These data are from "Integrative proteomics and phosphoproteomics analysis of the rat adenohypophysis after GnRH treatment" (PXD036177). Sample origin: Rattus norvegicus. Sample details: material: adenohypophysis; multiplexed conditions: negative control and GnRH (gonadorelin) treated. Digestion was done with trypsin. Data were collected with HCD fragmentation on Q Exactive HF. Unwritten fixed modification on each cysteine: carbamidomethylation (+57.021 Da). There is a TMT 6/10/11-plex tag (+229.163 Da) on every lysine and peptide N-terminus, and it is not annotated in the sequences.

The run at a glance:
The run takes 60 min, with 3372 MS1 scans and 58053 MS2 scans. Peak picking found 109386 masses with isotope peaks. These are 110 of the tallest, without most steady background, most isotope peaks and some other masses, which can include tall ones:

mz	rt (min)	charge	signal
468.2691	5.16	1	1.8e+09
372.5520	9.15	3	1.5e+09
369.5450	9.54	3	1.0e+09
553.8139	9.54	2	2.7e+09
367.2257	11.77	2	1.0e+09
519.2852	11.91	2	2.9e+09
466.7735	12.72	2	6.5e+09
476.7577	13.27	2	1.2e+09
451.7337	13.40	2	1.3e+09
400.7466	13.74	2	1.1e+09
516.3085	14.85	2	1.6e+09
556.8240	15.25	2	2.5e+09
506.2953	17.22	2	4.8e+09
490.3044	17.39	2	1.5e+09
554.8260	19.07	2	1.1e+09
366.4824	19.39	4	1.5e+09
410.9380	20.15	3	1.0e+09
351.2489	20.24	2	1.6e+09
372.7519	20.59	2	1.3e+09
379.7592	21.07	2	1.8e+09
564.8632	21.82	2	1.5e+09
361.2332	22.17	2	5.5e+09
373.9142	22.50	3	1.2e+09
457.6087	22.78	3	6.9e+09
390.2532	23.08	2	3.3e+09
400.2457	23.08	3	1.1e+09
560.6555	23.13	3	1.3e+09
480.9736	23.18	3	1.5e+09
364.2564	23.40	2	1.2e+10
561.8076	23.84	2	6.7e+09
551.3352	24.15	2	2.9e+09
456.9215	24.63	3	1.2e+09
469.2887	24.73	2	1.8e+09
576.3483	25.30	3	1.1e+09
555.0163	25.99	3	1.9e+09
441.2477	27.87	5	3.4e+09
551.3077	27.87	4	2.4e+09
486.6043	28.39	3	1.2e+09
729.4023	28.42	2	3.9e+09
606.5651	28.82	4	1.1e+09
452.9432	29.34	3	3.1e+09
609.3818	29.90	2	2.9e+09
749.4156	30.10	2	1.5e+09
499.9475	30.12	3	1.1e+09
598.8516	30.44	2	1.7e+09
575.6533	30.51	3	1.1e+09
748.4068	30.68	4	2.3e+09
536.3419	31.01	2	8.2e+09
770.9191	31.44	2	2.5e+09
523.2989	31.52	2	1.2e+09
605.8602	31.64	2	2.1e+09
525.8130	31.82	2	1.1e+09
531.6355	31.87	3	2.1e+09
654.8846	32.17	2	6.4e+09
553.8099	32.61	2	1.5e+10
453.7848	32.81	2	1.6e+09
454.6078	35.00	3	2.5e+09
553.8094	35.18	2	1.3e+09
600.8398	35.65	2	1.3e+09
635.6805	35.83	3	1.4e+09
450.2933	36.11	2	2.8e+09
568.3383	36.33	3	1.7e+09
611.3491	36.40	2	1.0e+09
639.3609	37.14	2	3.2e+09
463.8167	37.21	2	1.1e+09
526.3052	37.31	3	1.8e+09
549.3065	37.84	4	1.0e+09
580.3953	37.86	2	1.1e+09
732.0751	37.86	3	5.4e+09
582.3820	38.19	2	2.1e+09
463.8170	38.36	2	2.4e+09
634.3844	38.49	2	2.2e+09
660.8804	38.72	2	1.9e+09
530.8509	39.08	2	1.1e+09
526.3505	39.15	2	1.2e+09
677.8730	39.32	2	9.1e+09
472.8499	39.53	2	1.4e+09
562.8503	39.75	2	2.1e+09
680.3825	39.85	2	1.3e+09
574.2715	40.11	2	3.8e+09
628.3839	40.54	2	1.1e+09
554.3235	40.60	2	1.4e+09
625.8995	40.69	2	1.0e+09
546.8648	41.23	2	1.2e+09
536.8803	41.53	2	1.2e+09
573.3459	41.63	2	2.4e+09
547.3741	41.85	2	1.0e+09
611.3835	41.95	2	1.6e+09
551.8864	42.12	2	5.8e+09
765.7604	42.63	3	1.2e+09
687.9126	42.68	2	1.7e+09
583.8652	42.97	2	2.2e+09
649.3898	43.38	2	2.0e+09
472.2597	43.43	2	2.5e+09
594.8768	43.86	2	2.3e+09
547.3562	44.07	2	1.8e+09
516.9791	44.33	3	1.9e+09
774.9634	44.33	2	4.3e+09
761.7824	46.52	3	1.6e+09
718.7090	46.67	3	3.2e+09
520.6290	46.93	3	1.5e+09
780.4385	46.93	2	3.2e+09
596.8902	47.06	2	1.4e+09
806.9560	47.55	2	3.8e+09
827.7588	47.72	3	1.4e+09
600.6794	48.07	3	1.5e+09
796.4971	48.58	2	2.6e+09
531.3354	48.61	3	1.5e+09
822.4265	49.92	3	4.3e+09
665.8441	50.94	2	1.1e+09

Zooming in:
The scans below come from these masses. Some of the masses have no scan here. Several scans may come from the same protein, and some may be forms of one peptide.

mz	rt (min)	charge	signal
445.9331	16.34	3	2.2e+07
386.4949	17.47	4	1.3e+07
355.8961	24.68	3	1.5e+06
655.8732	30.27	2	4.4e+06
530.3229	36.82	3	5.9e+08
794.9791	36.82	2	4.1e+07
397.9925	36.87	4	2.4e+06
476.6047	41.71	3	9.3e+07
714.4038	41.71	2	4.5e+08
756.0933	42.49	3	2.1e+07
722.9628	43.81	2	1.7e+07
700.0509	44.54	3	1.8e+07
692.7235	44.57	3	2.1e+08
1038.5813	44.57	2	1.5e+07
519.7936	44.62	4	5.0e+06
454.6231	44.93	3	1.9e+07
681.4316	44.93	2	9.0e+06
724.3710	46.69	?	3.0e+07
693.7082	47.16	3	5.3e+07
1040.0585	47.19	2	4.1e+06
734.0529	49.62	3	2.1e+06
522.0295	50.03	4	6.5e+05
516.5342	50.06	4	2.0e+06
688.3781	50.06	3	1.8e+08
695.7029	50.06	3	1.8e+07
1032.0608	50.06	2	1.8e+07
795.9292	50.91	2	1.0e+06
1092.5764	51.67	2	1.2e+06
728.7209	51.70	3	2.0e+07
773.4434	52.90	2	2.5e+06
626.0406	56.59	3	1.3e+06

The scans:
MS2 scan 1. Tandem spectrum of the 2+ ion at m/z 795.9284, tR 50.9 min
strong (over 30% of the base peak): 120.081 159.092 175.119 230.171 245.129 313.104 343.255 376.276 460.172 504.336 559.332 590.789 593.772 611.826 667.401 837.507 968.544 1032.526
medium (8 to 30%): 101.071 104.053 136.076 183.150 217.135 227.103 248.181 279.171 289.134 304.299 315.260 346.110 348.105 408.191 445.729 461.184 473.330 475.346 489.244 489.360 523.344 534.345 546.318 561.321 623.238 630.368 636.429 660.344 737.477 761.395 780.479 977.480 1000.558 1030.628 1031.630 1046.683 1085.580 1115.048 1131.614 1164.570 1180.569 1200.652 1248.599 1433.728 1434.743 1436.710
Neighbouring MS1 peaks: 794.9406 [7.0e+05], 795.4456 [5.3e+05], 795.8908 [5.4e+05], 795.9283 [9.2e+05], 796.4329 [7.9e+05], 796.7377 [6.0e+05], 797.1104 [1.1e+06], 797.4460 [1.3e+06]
Call: ITDAIQEWVMR (prob. 0.98)
From: CTP synthase (Ctps1, A0ABK0L143)
Ion assignments: 101.071 [imm Q], 104.053 [imm M], 159.092 [imm W], 175.119 [y1], 230.171 [intact tag], 289.134 [y2-NH3], 315.260 [a1], 343.255 [b1], 559.332 [b3], 630.368 [b4], 1000.558 [b7], 1032.526 [y8], 1248.599 [y10]

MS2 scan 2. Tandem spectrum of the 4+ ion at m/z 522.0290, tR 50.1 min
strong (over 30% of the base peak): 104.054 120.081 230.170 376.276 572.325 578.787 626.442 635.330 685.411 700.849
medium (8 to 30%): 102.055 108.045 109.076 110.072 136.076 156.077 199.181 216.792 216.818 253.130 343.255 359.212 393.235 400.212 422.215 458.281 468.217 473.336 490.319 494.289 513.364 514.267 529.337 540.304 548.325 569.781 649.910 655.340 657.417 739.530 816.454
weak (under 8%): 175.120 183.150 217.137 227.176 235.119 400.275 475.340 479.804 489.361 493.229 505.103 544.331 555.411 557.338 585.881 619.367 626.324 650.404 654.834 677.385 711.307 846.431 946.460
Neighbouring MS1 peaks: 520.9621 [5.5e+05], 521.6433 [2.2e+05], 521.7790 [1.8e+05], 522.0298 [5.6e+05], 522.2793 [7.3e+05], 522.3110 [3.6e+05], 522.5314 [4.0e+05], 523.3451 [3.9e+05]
Call: LDNLMLELDGTENK + a sodium ion in place of a proton (+21.982 Da) (site open) (prob. 0.90)
From: Gamma-enolase (Eno2, P07323)
Ion assignments: 102.055 [imm E], 104.054 [imm M], 230.170 [intact tag], 343.255 [b1], 376.276 [y1], 458.281 [b2], 490.319 [y2], 493.229 [int. LELD[+21.9819]], 514.267 [y7++], 544.331 [a3], 569.781 [y8-H2O++], 572.325 [b3], 578.787 [y8++], 619.367 [y3], 626.324 [y9-H2O++], 635.330 [y9++], 657.417 [a4], 685.411 [b4], 700.849 [y10++], 816.454 [b5]

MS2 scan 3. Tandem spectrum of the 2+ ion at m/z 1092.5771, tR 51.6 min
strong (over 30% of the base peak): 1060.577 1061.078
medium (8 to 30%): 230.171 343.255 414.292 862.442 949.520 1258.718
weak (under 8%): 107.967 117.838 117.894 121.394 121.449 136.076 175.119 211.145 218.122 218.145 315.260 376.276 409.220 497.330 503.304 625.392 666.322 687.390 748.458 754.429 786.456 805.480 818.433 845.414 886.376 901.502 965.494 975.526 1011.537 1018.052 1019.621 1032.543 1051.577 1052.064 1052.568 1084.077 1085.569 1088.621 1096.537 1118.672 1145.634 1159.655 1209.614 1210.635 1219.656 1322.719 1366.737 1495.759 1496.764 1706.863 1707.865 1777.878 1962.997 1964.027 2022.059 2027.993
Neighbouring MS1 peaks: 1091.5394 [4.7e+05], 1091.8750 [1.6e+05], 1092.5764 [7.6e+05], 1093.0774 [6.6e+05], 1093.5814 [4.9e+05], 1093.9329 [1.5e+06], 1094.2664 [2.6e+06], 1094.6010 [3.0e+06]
Call: LAM[+15.9949]QEFMILPVGAESFR (prob. 0.99)
From: Gamma-enolase (Eno2, P07323)
Ion assignments: 175.119 [y1], 230.171 [intact tag], 315.260 [a1], 343.255 [b1], 409.220 [y3], 414.292 [b2], 497.330 [b3-CH4SO], 625.392 [b4-CH4SO], 666.322 [y6], 754.429 [b5-CH4SO], 818.433 [b5], 845.414 [y8-NH3], 862.442 [y8], 901.502 [b6-CH4SO], 965.494 [b6], 975.526 [y9], 1032.543 [b7-CH4SO], 1060.577 [parent-CH4SO++], 1061.078 [parent-CH4SO++ isotope], 1084.077 [parent-NH3++], 1088.621 [y10], 1096.537 [b7], 1209.614 [b8], 1219.656 [y11], 1322.719 [b9], 1366.737 [y12], 1495.759 [y13], 1496.764 [y13 isotope], 1706.863 [y15-CH4SO], 1707.865 [y15-CH4SO isotope]

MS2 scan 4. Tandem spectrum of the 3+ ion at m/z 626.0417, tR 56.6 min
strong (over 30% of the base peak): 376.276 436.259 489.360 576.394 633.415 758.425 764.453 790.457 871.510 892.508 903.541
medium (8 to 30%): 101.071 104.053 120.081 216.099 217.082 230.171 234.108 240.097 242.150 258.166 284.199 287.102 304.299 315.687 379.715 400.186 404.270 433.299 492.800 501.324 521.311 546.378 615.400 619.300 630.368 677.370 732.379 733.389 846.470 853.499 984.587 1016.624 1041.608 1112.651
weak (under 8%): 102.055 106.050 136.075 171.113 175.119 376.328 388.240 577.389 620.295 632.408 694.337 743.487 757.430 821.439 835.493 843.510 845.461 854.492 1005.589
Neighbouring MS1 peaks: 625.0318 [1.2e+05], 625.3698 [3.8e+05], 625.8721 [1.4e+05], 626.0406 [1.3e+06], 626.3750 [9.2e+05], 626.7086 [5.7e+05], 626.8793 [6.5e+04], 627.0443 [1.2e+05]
Call: SALEQLLGAMGSLK (prob. 0.99)
From: Transmembrane protein 176B (Tmem176b, Q925D4)
Ion assignments: 101.071 [imm Q], 102.055 [imm E], 104.053 [imm M], 171.113 [int. LG], 230.171 [intact tag], 242.150 [int. QL], 284.199 [int. LLG], 376.276 [y1], 388.240 [b2], 489.360 [y2], 501.324 [b3], 576.394 [y3], 615.400 [y4-H2O], 630.368 [b4], 633.415 [y4], 758.425 [b5], 764.453 [y5], 835.493 [y6], 843.510 [a6], 853.499 [b6-H2O], 854.492 [b6-NH3], 871.510 [b6], 892.508 [y7], 984.587 [b7], 1005.589 [y8], 1041.608 [b8], 1112.651 [b9]

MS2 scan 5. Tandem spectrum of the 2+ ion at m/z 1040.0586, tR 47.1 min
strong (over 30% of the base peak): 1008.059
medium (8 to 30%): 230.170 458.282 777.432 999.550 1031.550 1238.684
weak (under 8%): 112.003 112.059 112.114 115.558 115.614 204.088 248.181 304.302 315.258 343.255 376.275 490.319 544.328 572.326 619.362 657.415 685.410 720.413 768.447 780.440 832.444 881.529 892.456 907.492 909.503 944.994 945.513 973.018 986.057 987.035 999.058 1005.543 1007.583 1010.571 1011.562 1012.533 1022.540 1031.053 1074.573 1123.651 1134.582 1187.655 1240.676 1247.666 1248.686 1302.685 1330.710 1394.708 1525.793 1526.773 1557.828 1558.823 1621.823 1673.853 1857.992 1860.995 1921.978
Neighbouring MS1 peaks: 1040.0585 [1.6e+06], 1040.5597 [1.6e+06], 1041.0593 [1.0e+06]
Compared with scan 2, this peptide measures about 5.98 Da lighter. Recurring here: scan 2's b1, b2, b3, b4, y1, y2 and y3.
Call: LDNLM[+15.9949]LELDGTENK (prob. 0.99)
From: Gamma-enolase (Eno2, P07323)
Ion assignments: 230.170 [intact tag], 315.258 [a1], 343.255 [b1], 376.275 [y1], 458.282 [b2], 490.319 [y2], 544.328 [a3], 572.326 [b3], 619.362 [y3], 657.415 [a4], 685.410 [b4], 720.413 [y4], 768.447 [b5-CH4SO], 777.432 [y5], 832.444 [b5], 881.529 [b6-CH4SO], 892.456 [y6], 1005.543 [y7], 1008.059 [parent-CH4SO++], 1010.571 [b7-CH4SO], 1031.053 [parent-H2O++], 1031.550 [parent-NH3++], 1074.573 [b7], 1123.651 [b8-CH4SO], 1134.582 [y8], 1187.655 [b8], 1238.684 [b9-CH4SO], 1247.666 [y9], 1302.685 [b9], 1330.710 [y10-CH4SO], 1394.708 [y10], 1525.793 [b12-CH4SO], 1557.828 [y12-CH4SO], 1558.823 [y12-CH4SO isotope], 1621.823 [y12]

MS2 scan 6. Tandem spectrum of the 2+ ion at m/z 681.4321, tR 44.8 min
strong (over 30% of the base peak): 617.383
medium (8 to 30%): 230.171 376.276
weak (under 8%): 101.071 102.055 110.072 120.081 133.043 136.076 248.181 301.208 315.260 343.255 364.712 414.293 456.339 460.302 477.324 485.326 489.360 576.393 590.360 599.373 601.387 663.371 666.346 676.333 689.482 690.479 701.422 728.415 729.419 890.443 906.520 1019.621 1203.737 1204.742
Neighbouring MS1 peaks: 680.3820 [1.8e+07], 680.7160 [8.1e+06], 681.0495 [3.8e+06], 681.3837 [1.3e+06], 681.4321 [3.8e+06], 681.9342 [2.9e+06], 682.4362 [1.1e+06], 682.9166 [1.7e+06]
Call: LIGFTPGAK (prob. 0.85) or another sequence or form (prob. 0.15)
From: Transmembrane protein 94 (Tmem94, A0A8I6AA40)
Ion assignments: 120.081 [imm F], 230.171 [intact tag], 315.260 [a1], 343.255 [b1], 376.276 [y1], 456.339 [b2], 601.387 [y4], 906.520 [y7]

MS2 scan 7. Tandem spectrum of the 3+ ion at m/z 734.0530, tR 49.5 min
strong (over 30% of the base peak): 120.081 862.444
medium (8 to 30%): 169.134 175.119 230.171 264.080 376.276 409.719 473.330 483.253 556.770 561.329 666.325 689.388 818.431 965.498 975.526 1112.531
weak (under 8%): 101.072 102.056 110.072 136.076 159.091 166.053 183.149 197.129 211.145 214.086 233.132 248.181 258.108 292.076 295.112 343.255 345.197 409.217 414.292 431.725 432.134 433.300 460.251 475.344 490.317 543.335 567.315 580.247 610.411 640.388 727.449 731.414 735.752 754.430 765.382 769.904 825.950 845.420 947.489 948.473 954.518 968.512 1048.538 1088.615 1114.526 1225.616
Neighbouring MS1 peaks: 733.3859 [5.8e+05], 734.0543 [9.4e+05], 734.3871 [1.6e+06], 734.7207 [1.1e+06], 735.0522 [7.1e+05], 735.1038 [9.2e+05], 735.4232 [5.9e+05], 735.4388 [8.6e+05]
Against scan 3, this peptide measures about 16.00 Da heavier. Shared peaks include that scan's b5, b6, y1, y3, y6, y8, y9 and y10. Moved by the same mass: that scan's b7 to 1112.531, b8 to 1225.616.
Call: LAM[+15.9949]QEFM[+15.9949]ILPVGAESFR (prob. 0.99)
From: Gamma-enolase (Eno2, P07323)
Ion assignments: 101.072 [imm Q], 102.056 [imm E], 120.081 [imm F], 169.134 [int. PV-CO], 175.119 [y1], 183.149 [int. LP-CO], 197.129 [int. PV], 211.145 [int. LP], 230.171 [intact tag], 258.108 [int. QE], 295.112 [int. FM[+15.9949]], 343.255 [b1], 409.217 [y3], 414.292 [b2], 431.725 [y8++], 561.329 [b3], 666.325 [y6], 689.388 [b4], 754.430 [b5-CH4SO], 765.382 [y7], 818.431 [b5], 845.420 [y8-NH3], 862.444 [y8], 947.489 [b6-H2O], 948.473 [b6-NH3], 965.498 [b6], 975.526 [y9], 1048.538 [b7-CH4SO], 1088.615 [y10], 1112.531 [b7], 1225.616 [b8]

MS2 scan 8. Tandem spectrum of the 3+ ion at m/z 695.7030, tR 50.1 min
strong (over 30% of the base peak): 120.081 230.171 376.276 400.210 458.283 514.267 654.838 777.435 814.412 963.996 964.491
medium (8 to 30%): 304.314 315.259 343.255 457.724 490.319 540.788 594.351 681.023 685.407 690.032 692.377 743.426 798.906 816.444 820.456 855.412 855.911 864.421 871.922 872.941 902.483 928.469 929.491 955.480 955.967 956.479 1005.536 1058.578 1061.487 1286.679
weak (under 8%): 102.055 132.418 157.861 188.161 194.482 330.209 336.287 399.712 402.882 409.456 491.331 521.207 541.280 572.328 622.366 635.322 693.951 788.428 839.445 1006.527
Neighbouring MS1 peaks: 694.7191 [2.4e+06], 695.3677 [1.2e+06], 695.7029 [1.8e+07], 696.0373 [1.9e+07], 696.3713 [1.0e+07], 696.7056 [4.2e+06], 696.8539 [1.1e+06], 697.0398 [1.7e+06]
Same neutral mass as scan 2, in a different charge state and at about the same time. The peaks in common include that scan's b2, b3, b4, b5, y1, y2, y7++ and y9++.
Call: LDNLMLELDGTENK and a sodium ion in place of a proton (+21.982 Da), position not fixed by the fragments (prob. 0.90)
From: Gamma-enolase (Eno2, P07323)
Ion assignments: 102.055 [imm E], 230.171 [intact tag], 315.259 [a1], 343.255 [b1], 376.276 [y1], 457.724 [y6++], 458.283 [b2], 490.319 [y2], 514.267 [y7++], 572.328 [b3], 635.322 [y9++], 685.407 [b4], 690.032 [parent-NH3+++], 777.435 [y5], 814.412 [y12++], 816.444 [b5], 871.922 [y13++], 1058.578 [b7]

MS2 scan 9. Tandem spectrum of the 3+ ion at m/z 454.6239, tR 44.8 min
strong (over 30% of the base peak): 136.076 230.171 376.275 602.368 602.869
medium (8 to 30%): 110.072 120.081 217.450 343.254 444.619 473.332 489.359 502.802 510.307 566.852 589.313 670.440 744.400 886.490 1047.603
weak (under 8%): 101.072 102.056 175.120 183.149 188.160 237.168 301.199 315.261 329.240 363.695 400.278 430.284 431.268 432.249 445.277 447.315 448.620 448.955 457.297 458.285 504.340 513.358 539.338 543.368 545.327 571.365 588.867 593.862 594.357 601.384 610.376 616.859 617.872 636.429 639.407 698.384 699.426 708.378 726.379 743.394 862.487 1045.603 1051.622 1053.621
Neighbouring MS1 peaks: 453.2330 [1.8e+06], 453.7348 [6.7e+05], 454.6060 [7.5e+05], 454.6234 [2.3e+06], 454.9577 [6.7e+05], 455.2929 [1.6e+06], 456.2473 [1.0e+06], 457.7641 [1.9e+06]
Same neutral mass as scan 6, in a different charge state and at about the same time. Recurring here: scan 6's b1, y1 and y4.
Call: LIGFTPGAK (prob. 0.98)
From: Transmembrane protein 94 (Tmem94, A0A8I6AA40)
Ion assignments: 120.081 [imm F], 230.171 [intact tag], 301.199 [y4++], 315.261 [a1], 343.254 [b1], 376.275 [y1], 430.284 [y2-NH3], 447.315 [y2], 448.620 [parent-H2O+++], 448.955 [parent-NH3+++], 504.340 [y3], 510.307 [y8++], 513.358 [b3], 601.384 [y4]

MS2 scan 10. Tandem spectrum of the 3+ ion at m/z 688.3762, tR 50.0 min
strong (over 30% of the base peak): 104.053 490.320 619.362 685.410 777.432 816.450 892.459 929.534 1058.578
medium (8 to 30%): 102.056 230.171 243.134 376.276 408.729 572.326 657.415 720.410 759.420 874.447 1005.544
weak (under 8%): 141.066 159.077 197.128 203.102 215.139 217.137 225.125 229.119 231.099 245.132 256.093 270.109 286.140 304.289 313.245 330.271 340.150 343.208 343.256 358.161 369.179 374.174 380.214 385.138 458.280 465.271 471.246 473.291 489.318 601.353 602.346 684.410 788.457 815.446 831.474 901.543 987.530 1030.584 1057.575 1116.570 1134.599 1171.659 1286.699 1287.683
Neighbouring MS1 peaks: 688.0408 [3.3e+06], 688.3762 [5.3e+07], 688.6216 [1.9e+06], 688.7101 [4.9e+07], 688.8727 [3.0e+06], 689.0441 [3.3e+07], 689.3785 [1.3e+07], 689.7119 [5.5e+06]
Relative to scan 5, this peptide measures about 16.00 Da lighter. The peaks in common include that scan's b4, y1, y2, y3, y4, y5, y6 and y7. Shifted by that mass: that scan's b5 to 816.450, b7 to 1058.578, b8 to 1171.659, b9 to 1286.699.
Call: LDNLMLELDGTENK (prob. 0.99)
From: Gamma-enolase (Eno2, P07323)
Ion assignments: 102.056 [imm E], 104.053 [imm M], 141.066 [int. GT-H2O], 159.077 [int. GT], 203.102 [int. TE-CO], 215.139 [int. LE-CO], 217.137 [int. LM-CO], 225.125 [int. LE-H2O], 229.119 [int. LD], 230.171 [intact tag], 231.099 [int. TE], 243.134 [int. LE], 245.132 [int. LM], 286.140 [int. LDG], 340.150 [int. ELD-H2O], 343.256 [b1], 358.161 [int. ELD], 374.174 [int. MLE], 376.276 [y1], 380.214 [y5-H2O++], 458.280 [b2], 471.246 [int. LELD], 473.291 [y2-NH3], 490.320 [y2], 572.326 [b3], 601.353 [y3-H2O], 619.362 [y3], 657.415 [a4], 685.410 [b4], 720.410 [y4], 759.420 [y5-H2O], 777.432 [y5], 788.457 [a5], 816.450 [b5], 874.447 [y6-H2O], 892.459 [y6], 901.543 [a6], 929.534 [b6], 987.530 [y7-H2O], 1005.544 [y7], 1030.584 [a7], 1058.578 [b7], 1116.570 [y8-H2O], 1171.659 [b8], 1286.699 [b9]

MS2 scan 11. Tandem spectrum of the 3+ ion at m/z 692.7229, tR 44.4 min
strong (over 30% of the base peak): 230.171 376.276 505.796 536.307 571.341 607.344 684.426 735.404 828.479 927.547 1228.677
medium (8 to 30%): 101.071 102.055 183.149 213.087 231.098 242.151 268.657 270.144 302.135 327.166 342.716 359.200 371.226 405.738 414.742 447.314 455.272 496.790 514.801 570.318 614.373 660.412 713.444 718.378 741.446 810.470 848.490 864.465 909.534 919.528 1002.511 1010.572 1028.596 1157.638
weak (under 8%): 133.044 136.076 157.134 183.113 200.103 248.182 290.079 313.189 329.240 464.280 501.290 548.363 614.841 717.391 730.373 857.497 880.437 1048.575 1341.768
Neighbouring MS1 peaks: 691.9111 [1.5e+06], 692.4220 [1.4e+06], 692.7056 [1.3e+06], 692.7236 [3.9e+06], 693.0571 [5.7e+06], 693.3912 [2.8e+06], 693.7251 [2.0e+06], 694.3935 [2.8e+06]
Call: VNQIGSVTEAIQACK (prob. 0.99)
From: Gamma-enolase (Eno2, P07323)
Ion assignments: 101.071 [imm Q], 102.055 [imm E], 133.044 [imm C(cam)], 200.103 [int. QA], 213.087 [int. TE-H2O], 230.171 [intact tag], 231.098 [int. TE], 242.151 [int. QI], 268.657 [y2++], 302.135 [int. TEA], 313.189 [int. AIQ], 329.240 [b1], 376.276 [y1], 536.307 [y2], 571.341 [b3], 607.344 [y3], 684.426 [b4], 717.391 [y4-H2O], 718.378 [y4-NH3], 735.404 [y4], 741.446 [b5], 810.470 [b6-H2O], 828.479 [b6], 848.490 [y5], 909.534 [b7-H2O], 919.528 [y6], 927.547 [b7], 1028.596 [b8], 1048.575 [y7], 1157.638 [b9], 1228.677 [b10], 1341.768 [b11]

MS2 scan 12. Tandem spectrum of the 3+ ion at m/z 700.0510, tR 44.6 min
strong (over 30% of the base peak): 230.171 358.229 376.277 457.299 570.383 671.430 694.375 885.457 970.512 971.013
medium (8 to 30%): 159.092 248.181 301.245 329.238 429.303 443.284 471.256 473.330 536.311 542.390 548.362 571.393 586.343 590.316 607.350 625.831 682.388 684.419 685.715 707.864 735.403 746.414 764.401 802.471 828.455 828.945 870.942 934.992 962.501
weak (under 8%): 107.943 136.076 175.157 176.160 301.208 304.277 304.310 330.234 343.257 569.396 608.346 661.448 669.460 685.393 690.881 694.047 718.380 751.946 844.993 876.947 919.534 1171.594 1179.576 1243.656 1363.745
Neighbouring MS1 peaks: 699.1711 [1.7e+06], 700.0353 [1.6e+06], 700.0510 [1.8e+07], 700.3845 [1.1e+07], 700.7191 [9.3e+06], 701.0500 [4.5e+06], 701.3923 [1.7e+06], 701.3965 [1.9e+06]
Against scan 11, this peptide measures about 21.98 Da heavier. The peaks in common include that scan's b1, b4, y1, y2, y3, y4 and y6. Shifted by that mass: scan 11's b11 to 1363.745.
Call: VNQIGSVTEAIQACK with a sodium ion in place of a proton (+21.982 Da); the site is not settled (prob. 0.90)
From: Gamma-enolase (Eno2, P07323)
Ion assignments: 230.171 [intact tag], 301.245 [a1], 329.238 [b1], 376.277 [y1], 443.284 [b2], 536.311 [y2], 590.316 [y3-NH3], 607.350 [y3], 684.419 [b4], 694.047 [parent-H2O+++], 694.375 [parent-NH3+++], 707.864 [y11++], 718.380 [y4-NH3], 735.403 [y4], 764.401 [y12++], 876.947 [y14-NH3++], 885.457 [y14++], 919.534 [y6], 1171.594 [y8], 1363.745 [b11]

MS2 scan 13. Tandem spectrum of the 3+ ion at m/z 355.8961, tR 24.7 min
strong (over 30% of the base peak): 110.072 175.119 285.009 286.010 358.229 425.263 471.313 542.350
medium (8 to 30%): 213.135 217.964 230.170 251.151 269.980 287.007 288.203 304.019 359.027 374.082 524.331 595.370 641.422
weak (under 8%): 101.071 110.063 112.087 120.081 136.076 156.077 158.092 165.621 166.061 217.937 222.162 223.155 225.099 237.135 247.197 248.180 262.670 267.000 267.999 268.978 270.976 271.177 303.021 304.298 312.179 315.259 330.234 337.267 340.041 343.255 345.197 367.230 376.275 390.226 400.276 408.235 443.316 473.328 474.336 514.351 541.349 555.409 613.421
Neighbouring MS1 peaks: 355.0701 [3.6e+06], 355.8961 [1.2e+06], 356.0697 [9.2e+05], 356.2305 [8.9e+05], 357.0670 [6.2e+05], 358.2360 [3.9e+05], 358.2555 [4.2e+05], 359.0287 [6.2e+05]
Call: QLAVHLR (prob. 0.99)
From: NOC2-like nucleolar associated transcriptional repressor (Noc2l, E9PTF3)
Ion assignments: 101.071 [imm Q], 110.072 [imm H], 112.087 [imm R-NH3], 158.092 [y1-NH3], 175.119 [y1], 213.135 [y3++], 223.155 [int. HL-CO], 230.170 [intact tag], 237.135 [int. VH], 251.151 [int. HL], 262.670 [y4++], 271.177 [y2-NH3], 288.203 [y2], 330.234 [a1], 358.229 [b1], 408.235 [y3-NH3], 425.263 [y3], 443.316 [a2], 471.313 [b2], 514.351 [a3], 524.331 [y4], 542.350 [b3], 595.370 [y5], 613.421 [a4], 641.422 [b4]

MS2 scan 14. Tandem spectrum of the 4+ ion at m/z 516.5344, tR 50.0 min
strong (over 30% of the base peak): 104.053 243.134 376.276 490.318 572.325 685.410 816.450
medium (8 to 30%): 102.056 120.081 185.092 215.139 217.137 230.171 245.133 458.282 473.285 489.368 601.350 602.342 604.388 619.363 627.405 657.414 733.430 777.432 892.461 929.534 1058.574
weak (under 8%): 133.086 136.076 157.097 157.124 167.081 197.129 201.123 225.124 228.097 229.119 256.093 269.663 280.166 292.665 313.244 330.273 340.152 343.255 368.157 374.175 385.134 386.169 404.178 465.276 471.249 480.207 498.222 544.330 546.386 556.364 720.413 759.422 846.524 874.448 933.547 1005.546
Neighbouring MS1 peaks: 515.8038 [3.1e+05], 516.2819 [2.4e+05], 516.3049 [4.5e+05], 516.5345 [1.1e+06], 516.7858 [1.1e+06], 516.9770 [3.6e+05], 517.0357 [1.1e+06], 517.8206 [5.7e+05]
Same neutral mass as scan 10, at another charge and at about the same time. The peaks in common include that scan's b7, y1, y2, y3, y4, y5, y6 and y7.
Call: LDNLMLELDGTENK (prob. 0.99)
From: Gamma-enolase (Eno2, P07323)
Ion assignments: 102.056 [imm E], 104.053 [imm M], 201.123 [int. LD-CO], 215.139 [int. LE-CO], 217.137 [int. LM-CO], 225.124 [int. LE-H2O], 229.119 [int. LD], 230.171 [intact tag], 243.134 [int. LE], 245.133 [int. LM], 343.255 [b1], 374.175 [int. MLE], 376.276 [y1], 458.282 [b2], 471.249 [int. LELD], 490.318 [y2], 544.330 [a3], 572.325 [b3], 601.350 [y3-H2O], 602.342 [y3-NH3], 619.363 [y3], 657.414 [a4], 685.410 [b4], 720.413 [y4], 759.422 [y5-H2O], 777.432 [y5], 816.450 [b5], 874.448 [y6-H2O], 892.461 [y6], 929.534 [b6], 1005.546 [y7], 1058.574 [b7]

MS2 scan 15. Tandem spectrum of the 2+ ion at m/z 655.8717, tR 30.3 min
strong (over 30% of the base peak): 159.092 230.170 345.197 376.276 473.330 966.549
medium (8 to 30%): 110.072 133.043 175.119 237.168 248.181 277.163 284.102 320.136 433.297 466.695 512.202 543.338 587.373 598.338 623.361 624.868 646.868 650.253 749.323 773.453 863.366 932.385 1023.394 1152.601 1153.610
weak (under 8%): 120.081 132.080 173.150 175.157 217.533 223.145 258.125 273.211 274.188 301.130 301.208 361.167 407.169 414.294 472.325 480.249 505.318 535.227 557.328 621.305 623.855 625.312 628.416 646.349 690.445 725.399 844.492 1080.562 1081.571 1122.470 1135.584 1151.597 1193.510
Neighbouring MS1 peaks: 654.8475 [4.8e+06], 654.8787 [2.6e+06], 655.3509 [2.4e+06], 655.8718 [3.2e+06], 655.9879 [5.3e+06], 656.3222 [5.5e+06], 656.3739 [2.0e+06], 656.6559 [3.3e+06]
Call: N[+0.9840]FETGVGK (prob. 0.98)
From: Carnitine O-palmitoyltransferase 2, mitochondrial (Cpt2, P18886)
Ion assignments: 120.081 [imm F], 230.170 [intact tag], 345.197 [b1], 376.276 [y1], 433.297 [y2], 621.305 [b3], 646.868 [parent-H2O++], 966.549 [y7]

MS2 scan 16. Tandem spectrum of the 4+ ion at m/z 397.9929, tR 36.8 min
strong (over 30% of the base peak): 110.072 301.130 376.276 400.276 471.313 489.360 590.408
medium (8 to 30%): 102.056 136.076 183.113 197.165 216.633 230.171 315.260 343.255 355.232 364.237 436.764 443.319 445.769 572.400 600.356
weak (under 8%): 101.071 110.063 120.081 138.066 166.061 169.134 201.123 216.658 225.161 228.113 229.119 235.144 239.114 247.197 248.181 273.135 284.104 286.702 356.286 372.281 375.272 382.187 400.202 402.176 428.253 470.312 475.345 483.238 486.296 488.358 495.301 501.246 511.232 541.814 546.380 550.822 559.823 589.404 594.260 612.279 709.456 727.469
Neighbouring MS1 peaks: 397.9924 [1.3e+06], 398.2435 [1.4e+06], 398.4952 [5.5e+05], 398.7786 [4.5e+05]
Call: LGAEVYHTLK (prob. 0.99)
From: Gamma-enolase (Eno2, P07323)
Ion assignments: 102.056 [imm E], 110.072 [imm H], 136.076 [imm Y], 201.123 [int. EV-CO], 229.119 [int. EV], 230.171 [intact tag], 239.114 [int. HT], 273.135 [int. YH-CO], 286.702 [y3-H2O++], 301.130 [int. YH], 315.260 [a1], 343.255 [b1], 355.232 [y4-H2O++], 364.237 [y4++], 372.281 [a2], 376.276 [y1], 400.276 [b2], 402.176 [int. YHT], 436.764 [y5-H2O++], 443.319 [a3], 445.769 [y5++], 471.313 [b3], 486.296 [y6-H2O++], 489.360 [y2], 495.301 [y6++], 501.246 [int. VYHT], 550.822 [y7-H2O++], 559.823 [y7++], 572.400 [y3-H2O], 590.408 [y3], 600.356 [b4], 709.456 [y4-H2O], 727.469 [y4]

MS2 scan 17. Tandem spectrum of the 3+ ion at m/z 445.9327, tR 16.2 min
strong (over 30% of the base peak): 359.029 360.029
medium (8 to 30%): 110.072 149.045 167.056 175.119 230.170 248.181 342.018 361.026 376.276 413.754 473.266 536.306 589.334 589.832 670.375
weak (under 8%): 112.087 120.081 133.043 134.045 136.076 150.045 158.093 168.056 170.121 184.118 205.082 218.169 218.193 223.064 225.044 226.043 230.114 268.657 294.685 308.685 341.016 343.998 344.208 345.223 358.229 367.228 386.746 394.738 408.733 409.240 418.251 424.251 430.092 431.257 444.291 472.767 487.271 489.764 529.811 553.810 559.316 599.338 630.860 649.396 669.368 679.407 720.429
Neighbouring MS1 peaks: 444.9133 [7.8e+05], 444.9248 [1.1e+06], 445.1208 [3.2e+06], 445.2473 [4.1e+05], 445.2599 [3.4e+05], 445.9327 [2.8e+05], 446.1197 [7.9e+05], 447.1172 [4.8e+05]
Call: RTEALCK (prob. 0.90)
From: Carnitine O-palmitoyltransferase 2, mitochondrial (Cpt2, P18886)
Ion assignments: 112.087 [imm R-NH3], 133.043 [imm C(cam)], 230.170 [intact tag], 268.657 [y2++], 308.685 [b3++], 344.208 [b4++], 376.276 [y1], 536.306 [y2], 599.338 [b3-NH3], 649.396 [y3], 670.375 [b4-NH3], 720.429 [y4]

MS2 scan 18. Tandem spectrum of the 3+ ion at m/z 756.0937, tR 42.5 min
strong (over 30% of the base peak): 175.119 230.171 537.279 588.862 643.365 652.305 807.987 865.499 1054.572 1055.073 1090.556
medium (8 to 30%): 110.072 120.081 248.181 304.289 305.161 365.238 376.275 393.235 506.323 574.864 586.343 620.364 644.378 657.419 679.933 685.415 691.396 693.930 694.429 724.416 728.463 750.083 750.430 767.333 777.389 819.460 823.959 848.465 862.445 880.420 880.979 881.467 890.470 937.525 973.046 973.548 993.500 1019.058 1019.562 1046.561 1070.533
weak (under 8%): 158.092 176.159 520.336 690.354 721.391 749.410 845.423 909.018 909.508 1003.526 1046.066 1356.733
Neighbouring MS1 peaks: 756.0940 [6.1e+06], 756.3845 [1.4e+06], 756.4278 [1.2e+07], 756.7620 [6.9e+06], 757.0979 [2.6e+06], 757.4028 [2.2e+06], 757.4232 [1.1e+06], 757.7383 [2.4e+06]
Call: YLNAQKPLLDDSQFR (prob. 0.99)
From: Carnitine O-palmitoyltransferase 2, mitochondrial (Cpt2, P18886)
Ion assignments: 120.081 [imm F], 158.092 [y1-NH3], 175.119 [y1], 230.171 [intact tag], 305.161 [y2-NH3], 365.238 [a1], 393.235 [b1], 506.323 [b2], 537.279 [y4], 588.862 [b6++], 620.364 [b3], 652.305 [y5], 685.415 [b8-NH3++], 691.396 [b4], 693.930 [b8++], 694.429 [b8++ isotope], 724.416 [y10++], 750.083 [parent-H2O+++], 767.333 [y6], 807.987 [b10++], 819.460 [b5], 823.959 [y12++], 865.499 [b11++], 880.420 [y7], 880.979 [y13++], 909.018 [b12++], 937.525 [y14++], 973.046 [b13++], 973.548 [b13++ isotope], 993.500 [y8], 1090.556 [y9]

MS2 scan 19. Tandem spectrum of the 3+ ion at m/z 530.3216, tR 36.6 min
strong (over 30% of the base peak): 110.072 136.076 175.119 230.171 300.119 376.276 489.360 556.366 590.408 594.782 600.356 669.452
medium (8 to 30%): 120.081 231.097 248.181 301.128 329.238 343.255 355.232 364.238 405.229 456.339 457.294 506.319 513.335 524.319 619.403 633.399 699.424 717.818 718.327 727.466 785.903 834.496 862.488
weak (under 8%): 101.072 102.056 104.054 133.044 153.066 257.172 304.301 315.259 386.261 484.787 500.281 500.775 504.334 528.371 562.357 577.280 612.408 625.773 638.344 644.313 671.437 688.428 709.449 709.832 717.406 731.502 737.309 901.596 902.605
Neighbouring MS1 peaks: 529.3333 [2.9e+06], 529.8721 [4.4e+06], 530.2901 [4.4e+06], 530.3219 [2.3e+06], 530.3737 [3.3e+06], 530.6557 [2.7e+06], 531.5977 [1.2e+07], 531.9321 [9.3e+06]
The same neutral mass as scan 16, in a different charge state and at about the same time. The peaks in common include scan 16's b1, b4, y1, y2, y3, y4 and y4++.
Call: LGAEVYHTLK (prob. 0.99)
From: Gamma-enolase (Eno2, P07323)
Ion assignments: 102.056 [imm E], 110.072 [imm H], 136.076 [imm Y], 230.171 [intact tag], 315.259 [a1], 343.255 [b1], 355.232 [y4-H2O++], 364.238 [y4++], 376.276 [y1], 489.360 [y2], 500.281 [b7++], 524.319 [parent-H2O+++], 590.408 [y3], 600.356 [b4], 699.424 [b5], 709.449 [y4-H2O], 727.466 [y4], 834.496 [a6], 862.488 [b6]

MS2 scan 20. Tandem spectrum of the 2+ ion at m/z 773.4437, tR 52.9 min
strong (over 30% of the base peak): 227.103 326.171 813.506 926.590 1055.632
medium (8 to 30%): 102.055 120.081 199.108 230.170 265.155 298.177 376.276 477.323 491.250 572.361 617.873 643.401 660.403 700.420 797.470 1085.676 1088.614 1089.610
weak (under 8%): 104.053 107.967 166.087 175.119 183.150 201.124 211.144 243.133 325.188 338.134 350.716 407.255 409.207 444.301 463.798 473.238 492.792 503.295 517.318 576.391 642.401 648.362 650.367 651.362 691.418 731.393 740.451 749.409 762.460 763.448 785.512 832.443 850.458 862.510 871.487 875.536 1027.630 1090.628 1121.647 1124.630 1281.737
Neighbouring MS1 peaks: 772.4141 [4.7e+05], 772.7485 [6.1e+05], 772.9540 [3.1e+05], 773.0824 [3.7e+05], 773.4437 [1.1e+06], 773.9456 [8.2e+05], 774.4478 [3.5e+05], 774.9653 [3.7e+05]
Call: TLQAGLLEPEVF (prob. 0.99)
From: Carnitine O-palmitoyltransferase 2, mitochondrial (Cpt2, P18886)
Ion assignments: 102.055 [imm E], 120.081 [imm F], 166.087 [y1], 230.170 [intact tag], 265.155 [y2], 326.171 [int. PEV], 444.301 [b2], 473.238 [y4-H2O], 491.250 [y4], 572.361 [b3], 643.401 [b4], 700.420 [b5], 785.512 [a6], 813.506 [b6], 926.590 [b7], 1027.630 [a8], 1055.632 [b8], 1281.737 [b10]

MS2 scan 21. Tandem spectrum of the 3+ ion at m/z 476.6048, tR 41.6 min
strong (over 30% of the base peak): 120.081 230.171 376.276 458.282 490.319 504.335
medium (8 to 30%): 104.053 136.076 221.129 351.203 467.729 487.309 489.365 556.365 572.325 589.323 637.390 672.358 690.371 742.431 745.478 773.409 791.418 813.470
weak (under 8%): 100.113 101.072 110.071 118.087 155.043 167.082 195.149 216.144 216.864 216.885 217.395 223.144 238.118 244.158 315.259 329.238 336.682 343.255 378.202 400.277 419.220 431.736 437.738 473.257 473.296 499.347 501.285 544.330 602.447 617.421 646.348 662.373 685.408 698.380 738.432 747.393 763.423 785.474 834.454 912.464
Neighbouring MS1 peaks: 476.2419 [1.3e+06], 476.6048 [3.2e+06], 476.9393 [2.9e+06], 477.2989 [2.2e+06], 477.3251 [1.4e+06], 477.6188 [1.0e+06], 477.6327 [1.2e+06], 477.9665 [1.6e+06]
Call: IDMTTFNK (prob. 0.99)
From: Protein delta homolog 1 (Dlk1, O70534)
Ion assignments: 104.053 [imm M], 120.081 [imm F], 230.171 [intact tag], 315.259 [a1], 343.255 [b1], 376.276 [y1], 458.282 [b2], 473.296 [y2-NH3], 490.319 [y2], 589.323 [b3], 637.390 [y3], 662.373 [a4], 672.358 [b4-H2O], 690.371 [b4], 738.432 [y4], 763.423 [a5], 773.409 [b5-H2O], 791.418 [b5]
Likely also present: ENVLGALQK, 3+, precursor 477.30. Ions: 473.257 [b2], 504.335 [y2], 572.325 [b3], 617.421 [y3], 685.408 [b4], 742.431 [b5], 745.478 [y5], 813.470 [b6]

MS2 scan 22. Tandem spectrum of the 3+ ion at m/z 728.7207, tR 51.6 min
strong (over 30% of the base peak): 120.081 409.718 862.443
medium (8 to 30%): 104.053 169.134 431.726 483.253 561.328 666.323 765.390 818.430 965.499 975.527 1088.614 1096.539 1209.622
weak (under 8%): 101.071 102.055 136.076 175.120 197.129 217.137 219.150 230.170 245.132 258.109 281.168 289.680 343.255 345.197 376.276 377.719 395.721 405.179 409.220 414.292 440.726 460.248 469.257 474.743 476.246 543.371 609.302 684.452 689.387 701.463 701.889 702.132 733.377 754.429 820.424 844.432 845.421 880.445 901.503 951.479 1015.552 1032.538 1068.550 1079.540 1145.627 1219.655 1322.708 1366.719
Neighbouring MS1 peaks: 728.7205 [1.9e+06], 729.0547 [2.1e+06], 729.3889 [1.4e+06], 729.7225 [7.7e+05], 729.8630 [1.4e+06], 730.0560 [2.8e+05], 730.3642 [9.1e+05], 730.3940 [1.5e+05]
Same neutral mass as scan 3, at another charge and at about the same time. Shared peaks include that scan's y1, y3, y6, y8, y9, y10, y11 and y12.
Call: LAM[+15.9949]QEFMILPVGAESFR (prob. 0.99)
From: Gamma-enolase (Eno2, P07323)
Ion assignments: 101.071 [imm Q], 102.055 [imm E], 104.053 [imm M], 120.081 [imm F], 169.134 [int. PV-CO], 175.120 [y1], 197.129 [int. PV], 217.137 [int. MI-CO], 230.170 [intact tag], 245.132 [int. MI], 258.109 [int. QE], 343.255 [b1], 405.179 [int. QEF], 409.220 [y3], 414.292 [b2], 431.726 [y8++], 561.328 [b3], 609.302 [y5], 666.323 [y6], 689.387 [b4], 754.429 [b5-CH4SO], 765.390 [y7], 818.430 [b5], 844.432 [y8-H2O], 845.421 [y8-NH3], 862.443 [y8], 901.503 [b6-CH4SO], 965.499 [b6], 975.527 [y9], 1032.538 [b7-CH4SO], 1068.550 [a7], 1088.614 [y10], 1096.539 [b7], 1145.627 [b8-CH4SO], 1209.622 [b8], 1219.655 [y11], 1322.708 [b9], 1366.719 [y12]

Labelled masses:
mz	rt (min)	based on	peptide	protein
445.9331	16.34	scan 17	RTEALCK	Cpt2
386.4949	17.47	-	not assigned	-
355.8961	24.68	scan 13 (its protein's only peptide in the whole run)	QLAVHLR	Noc2l (rests on one peptide)
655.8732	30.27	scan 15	N[+0.9840]FETGVGK	Cpt2
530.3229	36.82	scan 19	LGAEVYHTLK	Eno2
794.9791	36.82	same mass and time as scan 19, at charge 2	LGAEVYHTLK	Eno2
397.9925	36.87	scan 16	LGAEVYHTLK	Eno2
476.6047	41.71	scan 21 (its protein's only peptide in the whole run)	IDMTTFNK	Dlk1 (rests on one peptide)
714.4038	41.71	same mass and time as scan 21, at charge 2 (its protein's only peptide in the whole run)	IDMTTFNK	Dlk1 (rests on one peptide)
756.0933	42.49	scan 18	YLNAQKPLLDDSQFR	Cpt2
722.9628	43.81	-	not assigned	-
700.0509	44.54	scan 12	VNQIGSVTEAIQACK + a sodium ion in place of a proton (+21.982 Da) (site open)	Eno2
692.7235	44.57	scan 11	VNQIGSVTEAIQACK	Eno2
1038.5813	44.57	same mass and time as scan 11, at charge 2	VNQIGSVTEAIQACK	Eno2
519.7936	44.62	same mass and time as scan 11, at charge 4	VNQIGSVTEAIQACK	Eno2
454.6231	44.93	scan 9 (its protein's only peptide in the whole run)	LIGFTPGAK	Tmem94 (rests on one peptide)
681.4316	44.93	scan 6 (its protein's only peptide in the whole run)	LIGFTPGAK	Tmem94 (rests on one peptide)
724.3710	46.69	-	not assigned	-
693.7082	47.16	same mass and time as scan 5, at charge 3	LDNLM[+15.9949]LELDGTENK	Eno2
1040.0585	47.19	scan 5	LDNLM[+15.9949]LELDGTENK	Eno2
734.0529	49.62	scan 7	LAM[+15.9949]QEFM[+15.9949]ILPVGAESFR	Eno2
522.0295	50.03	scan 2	LDNLMLELDGTENK and a sodium ion in place of a proton (+21.982 Da), position not fixed by the fragments	Eno2
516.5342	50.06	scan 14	LDNLMLELDGTENK	Eno2
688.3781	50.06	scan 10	LDNLMLELDGTENK	Eno2
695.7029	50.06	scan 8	LDNLMLELDGTENK with a sodium ion in place of a proton (+21.982 Da); the site is not settled	Eno2
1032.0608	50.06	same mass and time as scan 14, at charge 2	LDNLMLELDGTENK	Eno2
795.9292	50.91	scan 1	ITDAIQEWVMR	Ctps1
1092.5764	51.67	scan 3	LAM[+15.9949]QEFMILPVGAESFR	Eno2
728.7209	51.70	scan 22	LAM[+15.9949]QEFMILPVGAESFR	Eno2
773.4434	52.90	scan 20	TLQAGLLEPEVF	Cpt2
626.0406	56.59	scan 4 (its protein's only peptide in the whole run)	SALEQLLGAMGSLK	Tmem176b (rests on one peptide)

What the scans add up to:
- Scans 2, 3, 5, 7, 8, 10, 11, 12, 14, 16, 19 and 22: 4 peptides of Gamma-enolase (Eno2, P07323). These scans cover residues 90-103, 163-179, 184-193 and 344-358 of its 434 residues.
- Scans 15, 17, 18 and 20: 4 peptides of Carnitine O-palmitoyltransferase 2, mitochondrial (Cpt2, P18886). These scans cover residues 64-93 and 165-176 of its 658 residues.